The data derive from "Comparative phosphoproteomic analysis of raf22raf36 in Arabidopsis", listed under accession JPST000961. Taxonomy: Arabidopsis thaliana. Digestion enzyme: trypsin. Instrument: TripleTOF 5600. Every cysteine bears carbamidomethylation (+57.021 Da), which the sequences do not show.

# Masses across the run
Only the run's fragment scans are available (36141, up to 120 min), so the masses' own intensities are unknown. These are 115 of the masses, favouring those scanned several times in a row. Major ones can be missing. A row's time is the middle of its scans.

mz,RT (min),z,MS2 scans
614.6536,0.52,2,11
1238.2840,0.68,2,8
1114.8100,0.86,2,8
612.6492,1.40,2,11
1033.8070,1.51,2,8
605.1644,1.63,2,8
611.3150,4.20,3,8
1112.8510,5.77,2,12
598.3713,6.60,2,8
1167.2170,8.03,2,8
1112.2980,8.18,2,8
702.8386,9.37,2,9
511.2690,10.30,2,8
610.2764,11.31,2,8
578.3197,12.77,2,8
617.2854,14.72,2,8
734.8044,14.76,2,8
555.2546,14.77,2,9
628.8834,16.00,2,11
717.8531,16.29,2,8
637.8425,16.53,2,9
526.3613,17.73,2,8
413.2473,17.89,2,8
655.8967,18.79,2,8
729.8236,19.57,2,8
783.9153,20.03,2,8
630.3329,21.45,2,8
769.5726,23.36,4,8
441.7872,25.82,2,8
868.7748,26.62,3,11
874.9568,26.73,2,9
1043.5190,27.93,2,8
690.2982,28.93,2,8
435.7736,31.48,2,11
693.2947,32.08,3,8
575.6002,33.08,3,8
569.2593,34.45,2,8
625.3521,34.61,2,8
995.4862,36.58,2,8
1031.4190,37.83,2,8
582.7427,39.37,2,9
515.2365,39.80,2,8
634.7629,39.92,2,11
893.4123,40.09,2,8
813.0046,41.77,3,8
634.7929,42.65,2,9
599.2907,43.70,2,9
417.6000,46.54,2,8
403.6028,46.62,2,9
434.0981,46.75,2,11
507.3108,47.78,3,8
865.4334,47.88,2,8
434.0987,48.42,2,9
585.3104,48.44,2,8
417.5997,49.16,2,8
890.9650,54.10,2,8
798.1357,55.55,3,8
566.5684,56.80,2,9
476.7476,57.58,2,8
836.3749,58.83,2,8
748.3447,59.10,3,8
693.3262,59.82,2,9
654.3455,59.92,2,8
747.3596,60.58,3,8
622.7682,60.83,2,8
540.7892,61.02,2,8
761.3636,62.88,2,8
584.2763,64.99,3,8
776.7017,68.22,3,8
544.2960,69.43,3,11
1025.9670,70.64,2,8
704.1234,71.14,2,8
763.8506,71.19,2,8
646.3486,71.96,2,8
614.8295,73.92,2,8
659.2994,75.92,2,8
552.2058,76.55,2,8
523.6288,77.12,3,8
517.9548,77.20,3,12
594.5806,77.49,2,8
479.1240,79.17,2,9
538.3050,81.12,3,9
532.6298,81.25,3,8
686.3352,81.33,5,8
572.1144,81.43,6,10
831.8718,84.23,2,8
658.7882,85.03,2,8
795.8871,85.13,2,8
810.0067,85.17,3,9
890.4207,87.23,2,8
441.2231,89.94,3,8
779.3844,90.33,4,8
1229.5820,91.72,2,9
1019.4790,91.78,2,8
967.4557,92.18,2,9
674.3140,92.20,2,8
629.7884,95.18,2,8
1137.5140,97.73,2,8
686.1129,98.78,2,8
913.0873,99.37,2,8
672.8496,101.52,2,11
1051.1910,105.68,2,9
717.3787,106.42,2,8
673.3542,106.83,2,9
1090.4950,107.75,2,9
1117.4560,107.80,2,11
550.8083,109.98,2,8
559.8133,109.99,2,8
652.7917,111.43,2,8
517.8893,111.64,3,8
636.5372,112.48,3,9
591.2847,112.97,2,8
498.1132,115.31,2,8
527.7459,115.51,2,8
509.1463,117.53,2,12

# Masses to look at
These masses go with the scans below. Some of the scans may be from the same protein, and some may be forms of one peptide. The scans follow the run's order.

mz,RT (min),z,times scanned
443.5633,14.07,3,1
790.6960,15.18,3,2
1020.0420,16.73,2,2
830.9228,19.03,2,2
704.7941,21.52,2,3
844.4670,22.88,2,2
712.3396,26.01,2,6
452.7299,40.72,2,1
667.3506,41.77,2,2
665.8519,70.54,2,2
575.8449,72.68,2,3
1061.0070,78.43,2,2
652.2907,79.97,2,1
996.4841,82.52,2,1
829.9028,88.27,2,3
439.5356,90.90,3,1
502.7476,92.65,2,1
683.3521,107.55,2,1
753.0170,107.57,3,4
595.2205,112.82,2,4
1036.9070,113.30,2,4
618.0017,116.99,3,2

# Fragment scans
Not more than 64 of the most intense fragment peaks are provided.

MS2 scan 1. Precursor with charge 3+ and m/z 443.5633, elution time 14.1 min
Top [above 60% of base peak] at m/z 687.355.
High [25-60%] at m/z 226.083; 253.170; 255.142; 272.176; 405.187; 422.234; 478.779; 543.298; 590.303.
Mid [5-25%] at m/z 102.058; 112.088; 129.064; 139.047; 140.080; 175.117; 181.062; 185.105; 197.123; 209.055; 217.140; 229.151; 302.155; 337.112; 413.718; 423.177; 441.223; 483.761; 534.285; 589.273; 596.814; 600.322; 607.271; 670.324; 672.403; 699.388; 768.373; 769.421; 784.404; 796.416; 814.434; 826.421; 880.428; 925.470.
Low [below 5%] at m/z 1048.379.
First choice: ENEIRPFGNPR (confidence 99%)
From: Ferredoxin-dependent glutamate synthase 1, chloroplastic/mitochondrial (GLU1, Q9ZNZ7)
Marked peaks:
112.088: imm. R-NH3
175.117: y1
226.083: b2-H2O
255.142: y2-NH3
272.176: y2
413.718: y7-NH3 2+
422.234: y7 2+
478.779: y8 2+
534.285: y9-H2O 2+
543.298: y9 2+
590.303: y5
600.322: y10 2+
670.324: y6-NH3
687.355: y6
826.421: y7-NH3
925.470: b8-H2O

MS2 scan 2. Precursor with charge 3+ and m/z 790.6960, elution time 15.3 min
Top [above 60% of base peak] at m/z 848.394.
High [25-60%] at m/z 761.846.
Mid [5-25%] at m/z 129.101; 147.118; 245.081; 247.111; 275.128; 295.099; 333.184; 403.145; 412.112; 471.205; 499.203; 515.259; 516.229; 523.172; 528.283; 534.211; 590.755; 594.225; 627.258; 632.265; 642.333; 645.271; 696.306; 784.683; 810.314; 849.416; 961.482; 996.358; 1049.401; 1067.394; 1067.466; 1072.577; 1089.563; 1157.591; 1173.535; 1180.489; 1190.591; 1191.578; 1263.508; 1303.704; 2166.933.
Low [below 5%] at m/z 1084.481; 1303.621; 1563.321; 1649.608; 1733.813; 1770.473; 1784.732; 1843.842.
First choice: VM(ox)AM(ox)ESEADALTQIGTDELEGK (confidence 90%)
From: Membrane-associated protein VIPP1, chloroplastic (VIPP1, O80796)
Marked peaks:
129.101: y1-H2O
247.111: b2
403.145: int. SEAD
594.225: b5
784.683: precursor-H2O 3+
810.314: b7
848.394: y8
961.482: y9
996.358: b9
1049.401: b10-H2O
1067.394: b10
1089.563: y10
1180.489: b11
1190.591: y11
1263.508: b12-H2O
2166.933: b20

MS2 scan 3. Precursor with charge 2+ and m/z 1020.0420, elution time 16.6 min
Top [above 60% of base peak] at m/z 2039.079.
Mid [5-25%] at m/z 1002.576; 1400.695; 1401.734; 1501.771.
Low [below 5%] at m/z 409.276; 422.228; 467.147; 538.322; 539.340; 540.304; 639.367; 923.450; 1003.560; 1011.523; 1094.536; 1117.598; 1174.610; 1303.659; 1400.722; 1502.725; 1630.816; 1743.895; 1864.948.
First choice: VPVLETPEGPIFESNAIAR (confidence 90%)
From: Probable elongation factor 1-gamma 2 (At1g57720, Q9FVT2)
Marked peaks:
409.276: b4
538.322: b5
639.367: b6
1011.523: precursor-NH3 2+
1117.598: y10
1174.610: y11
1303.659: y12
1400.722: y13
1501.771: y14
1630.816: y15
1743.895: y16
1864.948: b18
2039.079: precursor

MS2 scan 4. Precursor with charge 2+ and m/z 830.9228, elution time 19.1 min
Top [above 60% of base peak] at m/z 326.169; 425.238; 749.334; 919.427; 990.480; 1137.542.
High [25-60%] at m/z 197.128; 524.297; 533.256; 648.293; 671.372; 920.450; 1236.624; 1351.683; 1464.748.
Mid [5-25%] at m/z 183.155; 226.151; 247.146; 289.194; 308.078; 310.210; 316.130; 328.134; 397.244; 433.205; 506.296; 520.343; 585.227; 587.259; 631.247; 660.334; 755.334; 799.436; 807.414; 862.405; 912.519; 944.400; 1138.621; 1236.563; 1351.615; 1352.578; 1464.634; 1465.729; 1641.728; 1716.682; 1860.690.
First choice: VPIDVFAGITDEDAAK (confidence 99%)
From: Succinate--CoA ligase [ADP-forming] subunit beta, mitochondrial (At2g20420, O82662)
Marked peaks:
197.128: b2
247.146: int. VF
310.210: b3
326.169: int. PID
397.244: a4
425.238: b4
433.205: int. DVFA
506.296: b5-H2O
524.297: b5
533.256: y5
631.247: y6-NH3
648.293: y6
671.372: b6
749.334: y7
799.436: b8
862.405: y8
912.519: b9
919.427: y9
990.480: y10
1137.542: y11
1236.624: y12
1351.615: y13
1464.748: y14

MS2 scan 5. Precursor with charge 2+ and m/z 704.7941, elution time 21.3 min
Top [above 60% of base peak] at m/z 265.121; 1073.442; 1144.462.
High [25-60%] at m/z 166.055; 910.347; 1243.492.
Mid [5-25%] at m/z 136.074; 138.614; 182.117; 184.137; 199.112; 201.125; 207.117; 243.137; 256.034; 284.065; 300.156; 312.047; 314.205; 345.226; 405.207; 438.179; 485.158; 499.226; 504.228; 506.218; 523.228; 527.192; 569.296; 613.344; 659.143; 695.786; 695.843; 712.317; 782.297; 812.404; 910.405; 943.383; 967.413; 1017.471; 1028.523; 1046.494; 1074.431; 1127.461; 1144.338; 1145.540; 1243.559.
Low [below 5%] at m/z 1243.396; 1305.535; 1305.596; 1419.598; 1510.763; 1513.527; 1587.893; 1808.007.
First choice: KGS(ph)GLSGDQYAVM(ox) (confidence 85%); alternatively KGSGLS(ph)GDQYAVM(ox) (confidence 10%)
Same sequence; the site is what is uncertain.
From: Uncharacterized protein (C24_LOCUS13025, A0A5S9XD64)
Marked peaks (best match):
136.074: imm. Y
166.055: y1
201.125: y2-CH4SO
265.121: y2
499.226: y4
523.228: b5
569.296: b7-H3PO4
695.786: precursor-H2O 2+
782.297: b8
812.404: b9-H3PO4
1046.494: b11-H3PO4
1073.442: b10
1127.461: b11-NH3
1144.462: b11
1145.540: b12-H3PO4
1243.559: b12

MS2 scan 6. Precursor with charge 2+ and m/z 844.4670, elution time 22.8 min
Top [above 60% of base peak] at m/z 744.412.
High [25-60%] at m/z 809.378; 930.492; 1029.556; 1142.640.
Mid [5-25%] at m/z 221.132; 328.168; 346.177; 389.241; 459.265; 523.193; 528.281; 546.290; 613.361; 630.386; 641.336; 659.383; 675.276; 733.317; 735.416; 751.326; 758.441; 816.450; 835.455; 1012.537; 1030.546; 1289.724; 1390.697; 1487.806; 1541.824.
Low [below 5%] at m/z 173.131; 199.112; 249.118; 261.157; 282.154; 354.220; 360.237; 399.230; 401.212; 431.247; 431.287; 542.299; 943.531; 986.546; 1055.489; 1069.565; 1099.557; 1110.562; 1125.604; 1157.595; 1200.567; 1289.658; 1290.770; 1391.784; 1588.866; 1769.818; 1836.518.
First choice: VTPTFLVNADQLEIK (confidence 99%)
From: Ferredoxin-dependent glutamate synthase 1, chloroplastic/mitochondrial (GLU1, Q9ZNZ7) (or a close relative)
Marked peaks:
173.131: a2
328.168: int. PTF-H2O
346.177: int. PTF
389.241: y3
399.230: b4
459.265: int. PTFL
528.281: b5-H2O
546.290: b5
613.361: y5-NH3
630.386: y5
659.383: b6
735.416: y13-H2O 2+
744.412: y13 2+
758.441: b7
816.450: y7
835.455: precursor-H2O 2+
930.492: y8
943.531: b9
1012.537: y9-NH3
1029.556: y9
1125.604: y10-NH3
1142.640: y10
1289.724: y11
1487.806: y13
1541.824: b14
1588.866: y14

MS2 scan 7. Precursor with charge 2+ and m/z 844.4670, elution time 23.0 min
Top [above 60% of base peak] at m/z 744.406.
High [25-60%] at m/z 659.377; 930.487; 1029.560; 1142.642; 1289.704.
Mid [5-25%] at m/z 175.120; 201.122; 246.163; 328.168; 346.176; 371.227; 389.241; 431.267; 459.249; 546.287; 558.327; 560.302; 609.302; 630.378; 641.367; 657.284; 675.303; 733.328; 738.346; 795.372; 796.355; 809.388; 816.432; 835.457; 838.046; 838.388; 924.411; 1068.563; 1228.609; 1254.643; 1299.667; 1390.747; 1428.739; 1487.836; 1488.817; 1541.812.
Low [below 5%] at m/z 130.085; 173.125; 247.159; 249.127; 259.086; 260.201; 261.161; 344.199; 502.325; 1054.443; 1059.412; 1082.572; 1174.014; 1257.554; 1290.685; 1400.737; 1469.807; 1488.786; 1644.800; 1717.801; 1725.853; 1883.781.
Same precursor as scan 6 and at about the same time. Recurring here: scan 6's y5, y7, y8, y9, y10, y11, y13 and y13 2+.
First choice: VTPTFLVNADQLEIK (confidence 99%)
From: Ferredoxin-dependent glutamate synthase 1, chloroplastic/mitochondrial (GLU1, Q9ZNZ7) (or a close relative)
Marked peaks:
130.085: y1-NH3
173.125: a2
201.122: b2
260.201: y2
261.161: int. FL
328.168: int. PTF-H2O
346.176: int. PTF
371.227: y3-H2O
389.241: y3
502.325: y4
546.287: b5
558.327: int. PTFLV
630.378: y5
641.367: b6-H2O
659.377: b6
744.406: y13 2+
816.432: y7
835.457: precursor-H2O 2+
930.487: y8
1029.560: y9
1142.642: y10
1289.704: y11
1390.747: y12
1400.737: a13
1428.739: b13
1469.807: y13-H2O
1487.836: y13
1541.812: b14

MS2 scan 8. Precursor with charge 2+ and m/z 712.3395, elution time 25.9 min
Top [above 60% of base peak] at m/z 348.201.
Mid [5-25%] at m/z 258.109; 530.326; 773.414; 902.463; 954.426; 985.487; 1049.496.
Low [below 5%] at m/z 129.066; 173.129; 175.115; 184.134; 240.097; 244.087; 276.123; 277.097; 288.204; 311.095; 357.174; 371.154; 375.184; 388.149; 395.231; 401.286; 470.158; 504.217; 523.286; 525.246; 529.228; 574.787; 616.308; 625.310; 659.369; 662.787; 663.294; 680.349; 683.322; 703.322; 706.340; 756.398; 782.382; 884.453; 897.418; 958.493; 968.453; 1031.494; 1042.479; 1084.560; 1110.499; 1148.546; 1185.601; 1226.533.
First choice: SSTVM(ox)ENEEILR (confidence 99%)
From: Ferredoxin-dependent glutamate synthase 1, chloroplastic/mitochondrial (GLU1, Q9ZNZ7)
Marked peaks:
258.109: b3-H2O
276.123: b3
288.204: y2
357.174: b4-H2O
375.184: b4
401.286: y3
504.217: b5-H2O
525.246: y8 2+
530.326: y4
574.787: y9 2+
616.308: y10-H2O 2+
625.310: y10 2+
659.369: y5
703.322: precursor-H2O 2+
756.398: y6-NH3
773.414: y6
884.453: y7-H2O
902.463: y7
1031.494: y8-H2O
1049.496: y8
1084.560: y9-CH4SO
1148.546: y9

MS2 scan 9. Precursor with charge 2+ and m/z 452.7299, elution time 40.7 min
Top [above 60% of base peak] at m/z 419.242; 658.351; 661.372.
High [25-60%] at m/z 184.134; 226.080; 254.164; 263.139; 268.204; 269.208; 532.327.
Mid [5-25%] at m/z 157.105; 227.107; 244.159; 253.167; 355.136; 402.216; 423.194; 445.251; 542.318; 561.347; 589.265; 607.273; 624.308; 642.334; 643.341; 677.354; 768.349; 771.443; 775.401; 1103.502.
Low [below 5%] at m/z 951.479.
First choice: ENEIRPF (confidence 99%)
From: Ferredoxin-dependent glutamate synthase 1, chloroplastic/mitochondrial (GLU1, Q9ZNZ7)
Marked peaks:
226.080: b2-H2O
254.164: int. RP
263.139: y2
402.216: y3-NH3
419.242: y3
532.327: y4
624.308: b5-H2O
642.334: b5
661.372: y5
775.401: y6

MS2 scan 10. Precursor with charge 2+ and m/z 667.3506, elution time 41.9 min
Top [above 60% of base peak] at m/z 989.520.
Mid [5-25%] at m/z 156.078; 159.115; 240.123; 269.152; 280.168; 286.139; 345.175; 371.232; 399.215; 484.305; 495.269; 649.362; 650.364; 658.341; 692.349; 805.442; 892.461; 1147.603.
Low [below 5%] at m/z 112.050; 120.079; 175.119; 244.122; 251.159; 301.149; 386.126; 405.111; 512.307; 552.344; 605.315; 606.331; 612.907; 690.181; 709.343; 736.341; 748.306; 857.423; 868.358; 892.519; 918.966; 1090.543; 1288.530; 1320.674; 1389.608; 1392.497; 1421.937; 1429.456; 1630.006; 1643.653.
First choice: SVGTPSLSSTEIR (confidence 99%)
From: Ferredoxin-dependent glutamate synthase 1, chloroplastic/mitochondrial (GLU1, Q9ZNZ7)
Marked peaks:
159.115: a2
175.119: y1
286.139: int. TPS
345.175: b4
495.269: y9 2+
605.315: y5
658.341: precursor-H2O 2+
692.349: y6
805.442: y7
892.461: y8
989.520: y9
1147.603: y11

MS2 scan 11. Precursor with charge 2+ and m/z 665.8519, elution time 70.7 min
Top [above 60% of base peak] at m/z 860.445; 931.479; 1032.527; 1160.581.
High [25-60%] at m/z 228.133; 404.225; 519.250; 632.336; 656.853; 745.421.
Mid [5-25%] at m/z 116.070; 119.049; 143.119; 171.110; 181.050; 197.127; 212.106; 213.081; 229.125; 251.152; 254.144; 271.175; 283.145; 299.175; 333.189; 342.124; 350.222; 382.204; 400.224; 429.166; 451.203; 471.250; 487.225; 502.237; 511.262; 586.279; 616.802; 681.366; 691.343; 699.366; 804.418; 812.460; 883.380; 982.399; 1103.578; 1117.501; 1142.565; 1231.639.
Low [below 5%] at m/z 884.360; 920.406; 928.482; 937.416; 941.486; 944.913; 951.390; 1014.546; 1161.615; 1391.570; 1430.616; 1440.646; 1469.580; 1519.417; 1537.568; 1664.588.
First choice: VAGATADILDAASR (confidence 99%)
From: Nodulin-related protein 1 (NRP1, Q9ZQ80)
Marked peaks:
143.119: a2
171.110: b2
228.133: b3
271.175: a4
299.175: b4
333.189: y3
382.204: b5-H2O
400.224: b5
404.225: y4
471.250: b6
519.250: y5
586.279: b7
632.336: y6
656.853: precursor-H2O 2+
681.366: b8-H2O
699.366: b8
745.421: y7
812.460: b9
860.445: y8
931.479: y9
1032.527: y10
1103.578: y11
1142.565: y12-H2O
1160.581: y12
1231.639: y13

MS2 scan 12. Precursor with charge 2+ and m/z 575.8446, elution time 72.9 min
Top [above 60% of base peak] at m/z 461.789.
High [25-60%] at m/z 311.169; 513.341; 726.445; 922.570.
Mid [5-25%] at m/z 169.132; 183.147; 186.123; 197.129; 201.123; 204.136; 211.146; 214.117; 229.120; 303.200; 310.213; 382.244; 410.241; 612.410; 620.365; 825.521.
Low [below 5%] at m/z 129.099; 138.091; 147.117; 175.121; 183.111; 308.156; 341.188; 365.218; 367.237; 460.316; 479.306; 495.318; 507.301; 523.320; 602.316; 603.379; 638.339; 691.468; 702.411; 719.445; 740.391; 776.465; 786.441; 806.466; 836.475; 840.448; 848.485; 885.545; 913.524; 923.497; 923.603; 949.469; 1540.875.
First choice: EVPVNVPIVGK (confidence 99%)
From: Ferredoxin-dependent glutamate synthase 1, chloroplastic/mitochondrial (GLU1, Q9ZNZ7)
Marked peaks:
169.132: int. VP-CO
186.123: y2-H2O
197.129: int. VP
201.123: a2
204.136: y2
214.117: int. VN
229.120: b2
303.200: y3
308.156: b3-H2O
310.213: int. VPI
311.169: int. PVN
410.241: int. VPVN
461.789: y9 2+
513.341: y5
612.410: y6
638.339: b6
726.445: y7
825.521: y8
848.485: b8
922.570: y9

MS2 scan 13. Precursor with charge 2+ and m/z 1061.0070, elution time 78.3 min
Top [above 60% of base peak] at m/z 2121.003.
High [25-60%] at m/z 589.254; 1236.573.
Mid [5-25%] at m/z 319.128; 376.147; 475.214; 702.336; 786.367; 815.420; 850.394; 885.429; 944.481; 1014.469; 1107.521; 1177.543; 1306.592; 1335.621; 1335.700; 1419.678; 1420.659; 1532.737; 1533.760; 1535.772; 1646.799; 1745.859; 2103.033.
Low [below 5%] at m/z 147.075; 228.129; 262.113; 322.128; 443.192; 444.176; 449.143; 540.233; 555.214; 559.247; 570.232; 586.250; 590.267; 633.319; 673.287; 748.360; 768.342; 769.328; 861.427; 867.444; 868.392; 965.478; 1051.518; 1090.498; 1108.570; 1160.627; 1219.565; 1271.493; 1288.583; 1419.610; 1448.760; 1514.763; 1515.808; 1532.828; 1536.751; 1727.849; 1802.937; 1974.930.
First choice: EDNNLSLVEYELINVGGDQ (confidence 98%)
From: Uncharacterized protein At4g28440 (At4g28440, O49453)
Marked peaks:
147.075: y1
319.128: y3
376.147: y4
475.214: y5
586.250: b5
589.254: y6
673.287: b6
702.336: y7
768.342: b7-H2O
769.328: b7-NH3
786.367: b7
815.420: y8
868.392: b8-NH3
885.429: b8
944.481: y9
1014.469: b9
1090.498: y10-NH3
1107.521: y10
1177.543: b10
1219.565: y11-NH3
1236.573: y11
1288.583: b11-H2O
1306.592: b11
1335.621: y12
1419.678: b12
1514.763: b13-H2O
1532.737: b13
1535.772: y14
1646.799: b14
1727.849: b15-H2O
1745.859: b15
1974.930: b18
2121.003: precursor

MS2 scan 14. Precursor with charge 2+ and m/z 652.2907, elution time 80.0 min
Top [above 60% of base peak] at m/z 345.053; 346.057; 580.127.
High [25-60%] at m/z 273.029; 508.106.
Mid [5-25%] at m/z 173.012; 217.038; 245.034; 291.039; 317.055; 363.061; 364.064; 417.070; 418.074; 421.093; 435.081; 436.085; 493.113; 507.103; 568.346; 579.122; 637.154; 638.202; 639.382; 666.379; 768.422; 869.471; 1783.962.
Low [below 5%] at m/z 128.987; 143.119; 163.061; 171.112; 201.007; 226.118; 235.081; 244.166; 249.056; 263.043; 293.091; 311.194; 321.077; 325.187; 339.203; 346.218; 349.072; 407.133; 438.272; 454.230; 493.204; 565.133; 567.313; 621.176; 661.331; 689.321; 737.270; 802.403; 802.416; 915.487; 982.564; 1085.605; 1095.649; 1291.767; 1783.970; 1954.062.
First choice: DLPQIVCANCN (confidence 70%)
From: Transmembrane protein (AN1_LOCUS21006, A0A654FXJ4), if the peptide is right
Marked peaks:
293.091: y2
407.133: y3
454.230: b4
567.313: b5
621.176: y5-NH3
638.202: y5
666.379: b6
737.270: y6

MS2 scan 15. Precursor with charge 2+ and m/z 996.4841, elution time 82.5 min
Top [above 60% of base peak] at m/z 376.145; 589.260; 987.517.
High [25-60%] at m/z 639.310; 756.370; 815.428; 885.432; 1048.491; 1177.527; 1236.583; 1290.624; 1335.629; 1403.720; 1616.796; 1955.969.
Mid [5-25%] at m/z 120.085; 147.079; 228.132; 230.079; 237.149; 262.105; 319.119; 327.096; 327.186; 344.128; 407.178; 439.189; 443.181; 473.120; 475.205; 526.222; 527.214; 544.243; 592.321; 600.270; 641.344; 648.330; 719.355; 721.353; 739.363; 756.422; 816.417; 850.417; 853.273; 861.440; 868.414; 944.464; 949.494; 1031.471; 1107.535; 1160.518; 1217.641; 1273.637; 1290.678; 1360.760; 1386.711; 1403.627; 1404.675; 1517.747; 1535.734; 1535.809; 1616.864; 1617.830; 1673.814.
Against scan 13, the neutral mass is about 129.05 Da lighter. The peaks in common include that scan's y4, y5, y6, y8, y9, y10, y11 and y12. Moved by the same mass: scan 13's b6 to 544.243 (b5 here), b9 to 885.432 (b8 here), b10 to 1048.491 (b9 here), b11 to 1177.527 (b10 here), b12 to 1290.624 (b11 here).
First choice: DNNLSLVEYELINVGGDQ (confidence 99%)
From: Uncharacterized protein At4g28440 (At4g28440, O49453)
Marked peaks:
147.079: y1
228.132: int. NL
230.079: b2
262.105: y2
319.119: y3
327.096: b3-NH3
376.145: y4
439.189: b4-H2O
475.205: y5
526.222: b5-H2O
527.214: b5-NH3
544.243: b5
589.260: y6
639.310: b6-H2O
739.363: b7-NH3
815.428: y8
868.414: b8-NH3
885.432: b8
944.464: y9
1031.471: b9-NH3
1048.491: b9
1107.535: y10
1160.518: b10-NH3
1177.527: b10
1236.583: y11
1290.624: b11
1335.629: y12
1403.720: b12
1517.747: b13
1535.734: y14
1616.796: b14
1673.814: b15

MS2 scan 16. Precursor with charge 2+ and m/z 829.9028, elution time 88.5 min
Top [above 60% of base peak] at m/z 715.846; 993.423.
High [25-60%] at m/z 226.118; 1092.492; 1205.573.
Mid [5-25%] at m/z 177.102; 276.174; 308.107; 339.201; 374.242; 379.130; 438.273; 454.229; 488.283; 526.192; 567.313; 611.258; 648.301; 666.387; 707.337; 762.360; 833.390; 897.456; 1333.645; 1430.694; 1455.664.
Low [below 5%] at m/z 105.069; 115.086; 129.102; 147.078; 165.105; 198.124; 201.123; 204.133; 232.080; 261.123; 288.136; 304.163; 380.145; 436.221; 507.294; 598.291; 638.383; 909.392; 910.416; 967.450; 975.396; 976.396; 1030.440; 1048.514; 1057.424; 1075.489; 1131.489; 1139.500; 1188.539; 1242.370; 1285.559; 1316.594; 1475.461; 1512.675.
First choice: DLPQIVCANCNGLGK (confidence 99%)
From: Transmembrane protein (AN1_LOCUS21006, A0A654FXJ4)
Marked peaks:
129.102: y1-H2O
198.124: int. PQ-CO
201.123: a2
204.133: y2
226.118: int. PQ
339.201: int. LPQ
374.242: y4
436.221: b4-H2O
438.273: int. PQIV
454.229: b4
488.283: y5
567.313: b5
638.383: a6
648.301: y6
666.387: b6
707.337: y13-NH3 2+
715.846: y13 2+
762.360: y7
833.390: y8
897.456: b8
976.396: y9-NH3
993.423: y9
1092.492: y10
1188.539: y11-NH3
1205.573: y11
1285.559: b11
1316.594: y12-NH3
1333.645: y12
1430.694: y13
1455.664: b13
1512.675: b14

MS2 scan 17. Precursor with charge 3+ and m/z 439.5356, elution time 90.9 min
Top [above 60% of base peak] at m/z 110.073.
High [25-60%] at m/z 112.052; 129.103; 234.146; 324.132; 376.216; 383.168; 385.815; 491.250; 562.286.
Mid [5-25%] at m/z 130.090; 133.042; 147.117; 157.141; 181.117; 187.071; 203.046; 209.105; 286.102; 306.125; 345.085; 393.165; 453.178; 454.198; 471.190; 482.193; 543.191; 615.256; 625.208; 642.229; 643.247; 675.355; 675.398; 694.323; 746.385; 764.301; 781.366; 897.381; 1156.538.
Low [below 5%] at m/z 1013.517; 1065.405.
First choice: CSDAHAIADAASK (confidence 99%)
From: Glycine dehydrogenase (decarboxylating) 1, mitochondrial (GLDP1, Q94B78)
Marked peaks:
110.073: imm. H
129.103: y1-H2O
133.042: a1
187.071: int. DA
209.105: int. AH
234.146: y2
286.102: b5 2+
324.132: int. DAH
345.085: b3-H2O
376.216: y4
471.190: b9 2+
491.250: y5
562.286: y6
642.229: b6
675.355: y7
1156.538: y12

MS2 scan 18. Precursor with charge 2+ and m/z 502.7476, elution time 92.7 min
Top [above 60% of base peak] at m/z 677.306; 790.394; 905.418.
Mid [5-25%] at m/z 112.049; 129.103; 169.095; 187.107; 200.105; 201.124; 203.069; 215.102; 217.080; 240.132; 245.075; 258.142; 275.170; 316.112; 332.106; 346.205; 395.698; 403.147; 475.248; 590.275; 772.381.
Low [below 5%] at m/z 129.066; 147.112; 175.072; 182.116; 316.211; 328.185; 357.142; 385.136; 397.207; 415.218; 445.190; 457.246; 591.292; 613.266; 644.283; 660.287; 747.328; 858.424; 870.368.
First choice: VDISDEAQK (confidence 99%)
From: Probable elongation factor 1-gamma 2 (At1g57720, Q9FVT2) (or a close relative)
Marked peaks:
129.103: y1-H2O
147.112: y1
187.107: a2
201.124: int. IS
215.102: b2
217.080: int. DE-CO
245.075: int. DE
258.142: y2-NH3
275.170: y2
316.112: int. DEA
328.185: b3
332.106: int. SDE
346.205: y3
395.698: y7 2+
397.207: b4-H2O
403.147: int. SDEA
415.218: b4
445.190: int. ISDE
475.248: y4
590.275: y5
677.306: y6
772.381: y7-H2O
790.394: y7
905.418: y8

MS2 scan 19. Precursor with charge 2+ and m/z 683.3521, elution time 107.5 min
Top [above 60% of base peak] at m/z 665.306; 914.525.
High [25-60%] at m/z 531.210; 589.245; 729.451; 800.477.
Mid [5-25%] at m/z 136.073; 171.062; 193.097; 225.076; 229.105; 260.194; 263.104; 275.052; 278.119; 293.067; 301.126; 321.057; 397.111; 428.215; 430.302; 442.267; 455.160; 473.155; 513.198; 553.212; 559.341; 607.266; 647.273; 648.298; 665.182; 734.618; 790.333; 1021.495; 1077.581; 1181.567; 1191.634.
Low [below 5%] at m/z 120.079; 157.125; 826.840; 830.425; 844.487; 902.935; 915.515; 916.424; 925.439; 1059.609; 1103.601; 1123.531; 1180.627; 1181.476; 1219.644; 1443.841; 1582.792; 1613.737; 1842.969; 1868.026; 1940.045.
First choice: SSGGYNAGLEGLLK (confidence 99%)
From: TSA1-like protein (NAI2, Q9LSB4)
Marked peaks:
136.073: imm. Y
260.194: y2
430.302: y4
559.341: y5
729.451: y7
790.333: b9-NH3
800.477: y8
914.525: y9
1077.581: y10
1191.634: y12

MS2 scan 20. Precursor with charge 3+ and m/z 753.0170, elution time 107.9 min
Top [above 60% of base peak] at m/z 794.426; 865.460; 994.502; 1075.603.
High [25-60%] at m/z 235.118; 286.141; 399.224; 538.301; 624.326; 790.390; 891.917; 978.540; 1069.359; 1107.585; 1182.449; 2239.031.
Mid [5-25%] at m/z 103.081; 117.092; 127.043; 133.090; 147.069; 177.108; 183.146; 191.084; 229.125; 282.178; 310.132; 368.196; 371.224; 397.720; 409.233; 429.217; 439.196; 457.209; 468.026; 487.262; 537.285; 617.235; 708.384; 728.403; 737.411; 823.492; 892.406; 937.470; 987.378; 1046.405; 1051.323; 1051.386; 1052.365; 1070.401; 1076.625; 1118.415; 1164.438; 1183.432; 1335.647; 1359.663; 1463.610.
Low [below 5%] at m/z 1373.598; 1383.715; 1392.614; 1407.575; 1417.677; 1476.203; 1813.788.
First choice: EPTFCM(ox)GDDIPLAGLSQRPH (confidence 99%)
From: Ferredoxin-dependent glutamate synthase 1, chloroplastic/mitochondrial (GLU1, Q9ZNZ7)
Marked peaks:
235.118: y2-H2O
397.720: y7 2+
409.233: y3
457.209: b4-H2O
537.285: y4
538.301: y10 2+
617.235: b5-H2O
624.326: y5
737.411: y6
794.426: y7
865.460: y8
891.917: y16 2+
978.540: y9
1069.359: b9
1075.603: y10
1164.438: b10-H2O
1182.449: b10
1463.610: b13

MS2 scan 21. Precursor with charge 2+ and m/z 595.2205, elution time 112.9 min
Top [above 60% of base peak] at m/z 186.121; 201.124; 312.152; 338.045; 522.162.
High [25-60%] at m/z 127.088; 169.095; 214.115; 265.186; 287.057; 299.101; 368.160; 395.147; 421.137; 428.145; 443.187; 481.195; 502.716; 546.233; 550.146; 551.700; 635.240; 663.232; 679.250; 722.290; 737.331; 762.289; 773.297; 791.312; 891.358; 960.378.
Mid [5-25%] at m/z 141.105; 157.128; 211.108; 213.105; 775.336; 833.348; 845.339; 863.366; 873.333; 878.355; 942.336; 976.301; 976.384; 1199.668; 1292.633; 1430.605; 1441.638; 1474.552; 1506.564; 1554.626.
First choice: unknown

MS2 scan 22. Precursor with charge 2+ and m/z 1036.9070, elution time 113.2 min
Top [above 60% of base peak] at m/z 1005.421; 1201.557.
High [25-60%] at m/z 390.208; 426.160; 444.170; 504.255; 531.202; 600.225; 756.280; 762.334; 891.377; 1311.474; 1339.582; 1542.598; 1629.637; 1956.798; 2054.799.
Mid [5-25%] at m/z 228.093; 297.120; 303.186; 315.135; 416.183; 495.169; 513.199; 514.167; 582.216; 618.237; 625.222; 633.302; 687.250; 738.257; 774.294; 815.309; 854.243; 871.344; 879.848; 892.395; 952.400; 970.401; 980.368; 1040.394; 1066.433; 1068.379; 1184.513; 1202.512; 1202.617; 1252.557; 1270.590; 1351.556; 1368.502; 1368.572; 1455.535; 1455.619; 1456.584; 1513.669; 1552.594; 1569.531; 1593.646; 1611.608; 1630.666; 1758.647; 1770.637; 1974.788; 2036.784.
First choice: (ac)-ANSESSSS(ph)PVNEEENSQR (confidence 85%); alternatively (ac)-ANSESSS(ph)SPVNEEENSQR (confidence 10%)
Same sequence; the site is what is uncertain.
From: Abscisic acid receptor PYL1 (PYL1, Q8VZS8)
Marked peaks (best match):
228.093: b2
297.120: b3-H2O
315.135: b3
390.208: y3
426.160: b4-H2O
444.170: b4
504.255: y4
513.199: b5-H2O
531.202: b5
600.225: b6-H2O
618.237: b6
633.302: y5
687.250: b7-H2O
762.334: y6
774.294: b8-H3PO4
815.309: y14 2+
854.243: b8-H2O
871.344: b9-H3PO4
879.848: y15 2+
891.377: y7
970.401: b10-H3PO4
980.368: y17 2+
1005.421: y8
1040.394: a10
1068.379: b10
1184.513: y10-NH3
1201.557: y10
1270.590: y11-H3PO4
1311.474: b12
1542.598: y13
1569.531: b14
1611.608: y14-H2O
1629.637: y14
1758.647: y15
1770.637: b16

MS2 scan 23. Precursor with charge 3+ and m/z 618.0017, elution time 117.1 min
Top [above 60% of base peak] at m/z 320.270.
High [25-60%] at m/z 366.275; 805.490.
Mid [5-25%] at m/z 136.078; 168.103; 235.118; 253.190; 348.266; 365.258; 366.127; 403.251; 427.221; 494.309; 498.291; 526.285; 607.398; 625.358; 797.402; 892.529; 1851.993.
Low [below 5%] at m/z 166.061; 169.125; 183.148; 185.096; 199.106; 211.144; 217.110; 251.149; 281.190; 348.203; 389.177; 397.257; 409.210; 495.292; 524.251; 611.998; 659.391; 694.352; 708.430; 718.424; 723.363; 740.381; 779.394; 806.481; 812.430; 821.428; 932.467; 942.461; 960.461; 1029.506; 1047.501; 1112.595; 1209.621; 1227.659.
First choice: PLTDVVDGYSPTLPHLK (confidence 99%)
From: Ferredoxin-dependent glutamate synthase 1, chloroplastic/mitochondrial (GLU1, Q9ZNZ7)
Marked peaks:
136.078: imm. Y
183.148: a2
199.106: int. PT
211.144: b2
235.118: int. PH
251.149: int. HL
348.203: int. LPH
397.257: y3
403.251: y7 2+
409.210: b4-H2O
427.221: b4
494.309: y4
498.291: a5
526.285: b5
607.398: y5
611.998: precursor-H2O 3+
625.358: b6
659.391: int. PTLPHL
708.430: y6
740.381: b7
779.394: b8-H2O
797.402: b8
805.490: y7
812.430: y15-H2O 2+
821.428: y15 2+
892.529: y8
932.467: a9
942.461: b9-H2O
960.461: b9
1029.506: b10-H2O
1047.501: b10
1112.595: y10
1209.621: y11-H2O
1227.659: y11
1851.993: precursor

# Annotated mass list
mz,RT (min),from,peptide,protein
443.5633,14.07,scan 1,ENEIRPFGNPR,GLU1
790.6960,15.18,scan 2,VM(ox)AM(ox)ESEADALTQIGTDELEGK,VIPP1
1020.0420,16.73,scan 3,VPVLETPEGPIFESNAIAR,At1g57720
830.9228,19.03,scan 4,VPIDVFAGITDEDAAK,At2g20420
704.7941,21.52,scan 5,KGS(ph)GLSGDQYAVM(ox) (site uncertain),Uncharacterized protein (A0A5S9XD64)
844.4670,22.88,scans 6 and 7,VTPTFLVNADQLEIK,GLU1 (or a close relative)
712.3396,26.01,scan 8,SSTVM(ox)ENEEILR,GLU1
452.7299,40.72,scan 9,ENEIRPF,GLU1
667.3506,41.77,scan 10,SVGTPSLSSTEIR,GLU1
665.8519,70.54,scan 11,VAGATADILDAASR,NRP1
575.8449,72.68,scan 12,EVPVNVPIVGK,GLU1
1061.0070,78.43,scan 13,EDNNLSLVEYELINVGGDQ,At4g28440
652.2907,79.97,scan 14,DLPQIVCANCN (uncertain),"Transmembrane protein (A0A654FXJ4), if the peptide is right"
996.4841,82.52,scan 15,DNNLSLVEYELINVGGDQ,At4g28440
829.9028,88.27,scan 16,DLPQIVCANCNGLGK,Transmembrane protein (A0A654FXJ4)
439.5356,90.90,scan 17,CSDAHAIADAASK,GLDP1
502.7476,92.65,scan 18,VDISDEAQK,At1g57720 (or a close relative)
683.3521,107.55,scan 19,SSGGYNAGLEGLLK,NAI2
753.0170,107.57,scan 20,EPTFCM(ox)GDDIPLAGLSQRPH,GLU1
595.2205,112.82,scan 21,unknown,-
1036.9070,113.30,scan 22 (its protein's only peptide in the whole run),(ac)-ANSESSSS(ph)PVNEEENSQR (site uncertain),PYL1 (rests on one peptide)
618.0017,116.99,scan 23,PLTDVVDGYSPTLPHLK,GLU1

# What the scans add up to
- Scans 1, 6, 7, 8, 9, 10, 12, 20 and 23: 8 peptides of Ferredoxin-dependent glutamate synthase 1, chloroplastic/mitochondrial (GLU1, Q9ZNZ7). These scans cover residues 214-224, 366-376, 543-554, 579-598, 1014-1030, 1052-1066 and 1324-1336 of its 1622 residues. 1 of the peptides could also come from a close relative.
- Scans 3 and 18: 2 peptides of Probable elongation factor 1-gamma 2 (At1g57720, Q9FVT2). These scans cover residues 54-72 and 380-388 of its 413 residues. 1 of the peptides could also come from a close relative.
- Scans 13 and 15: 2 peptides of Uncharacterized protein At4g28440 (At4g28440, O49453). These scans cover residues 135-153 of its 153 residues.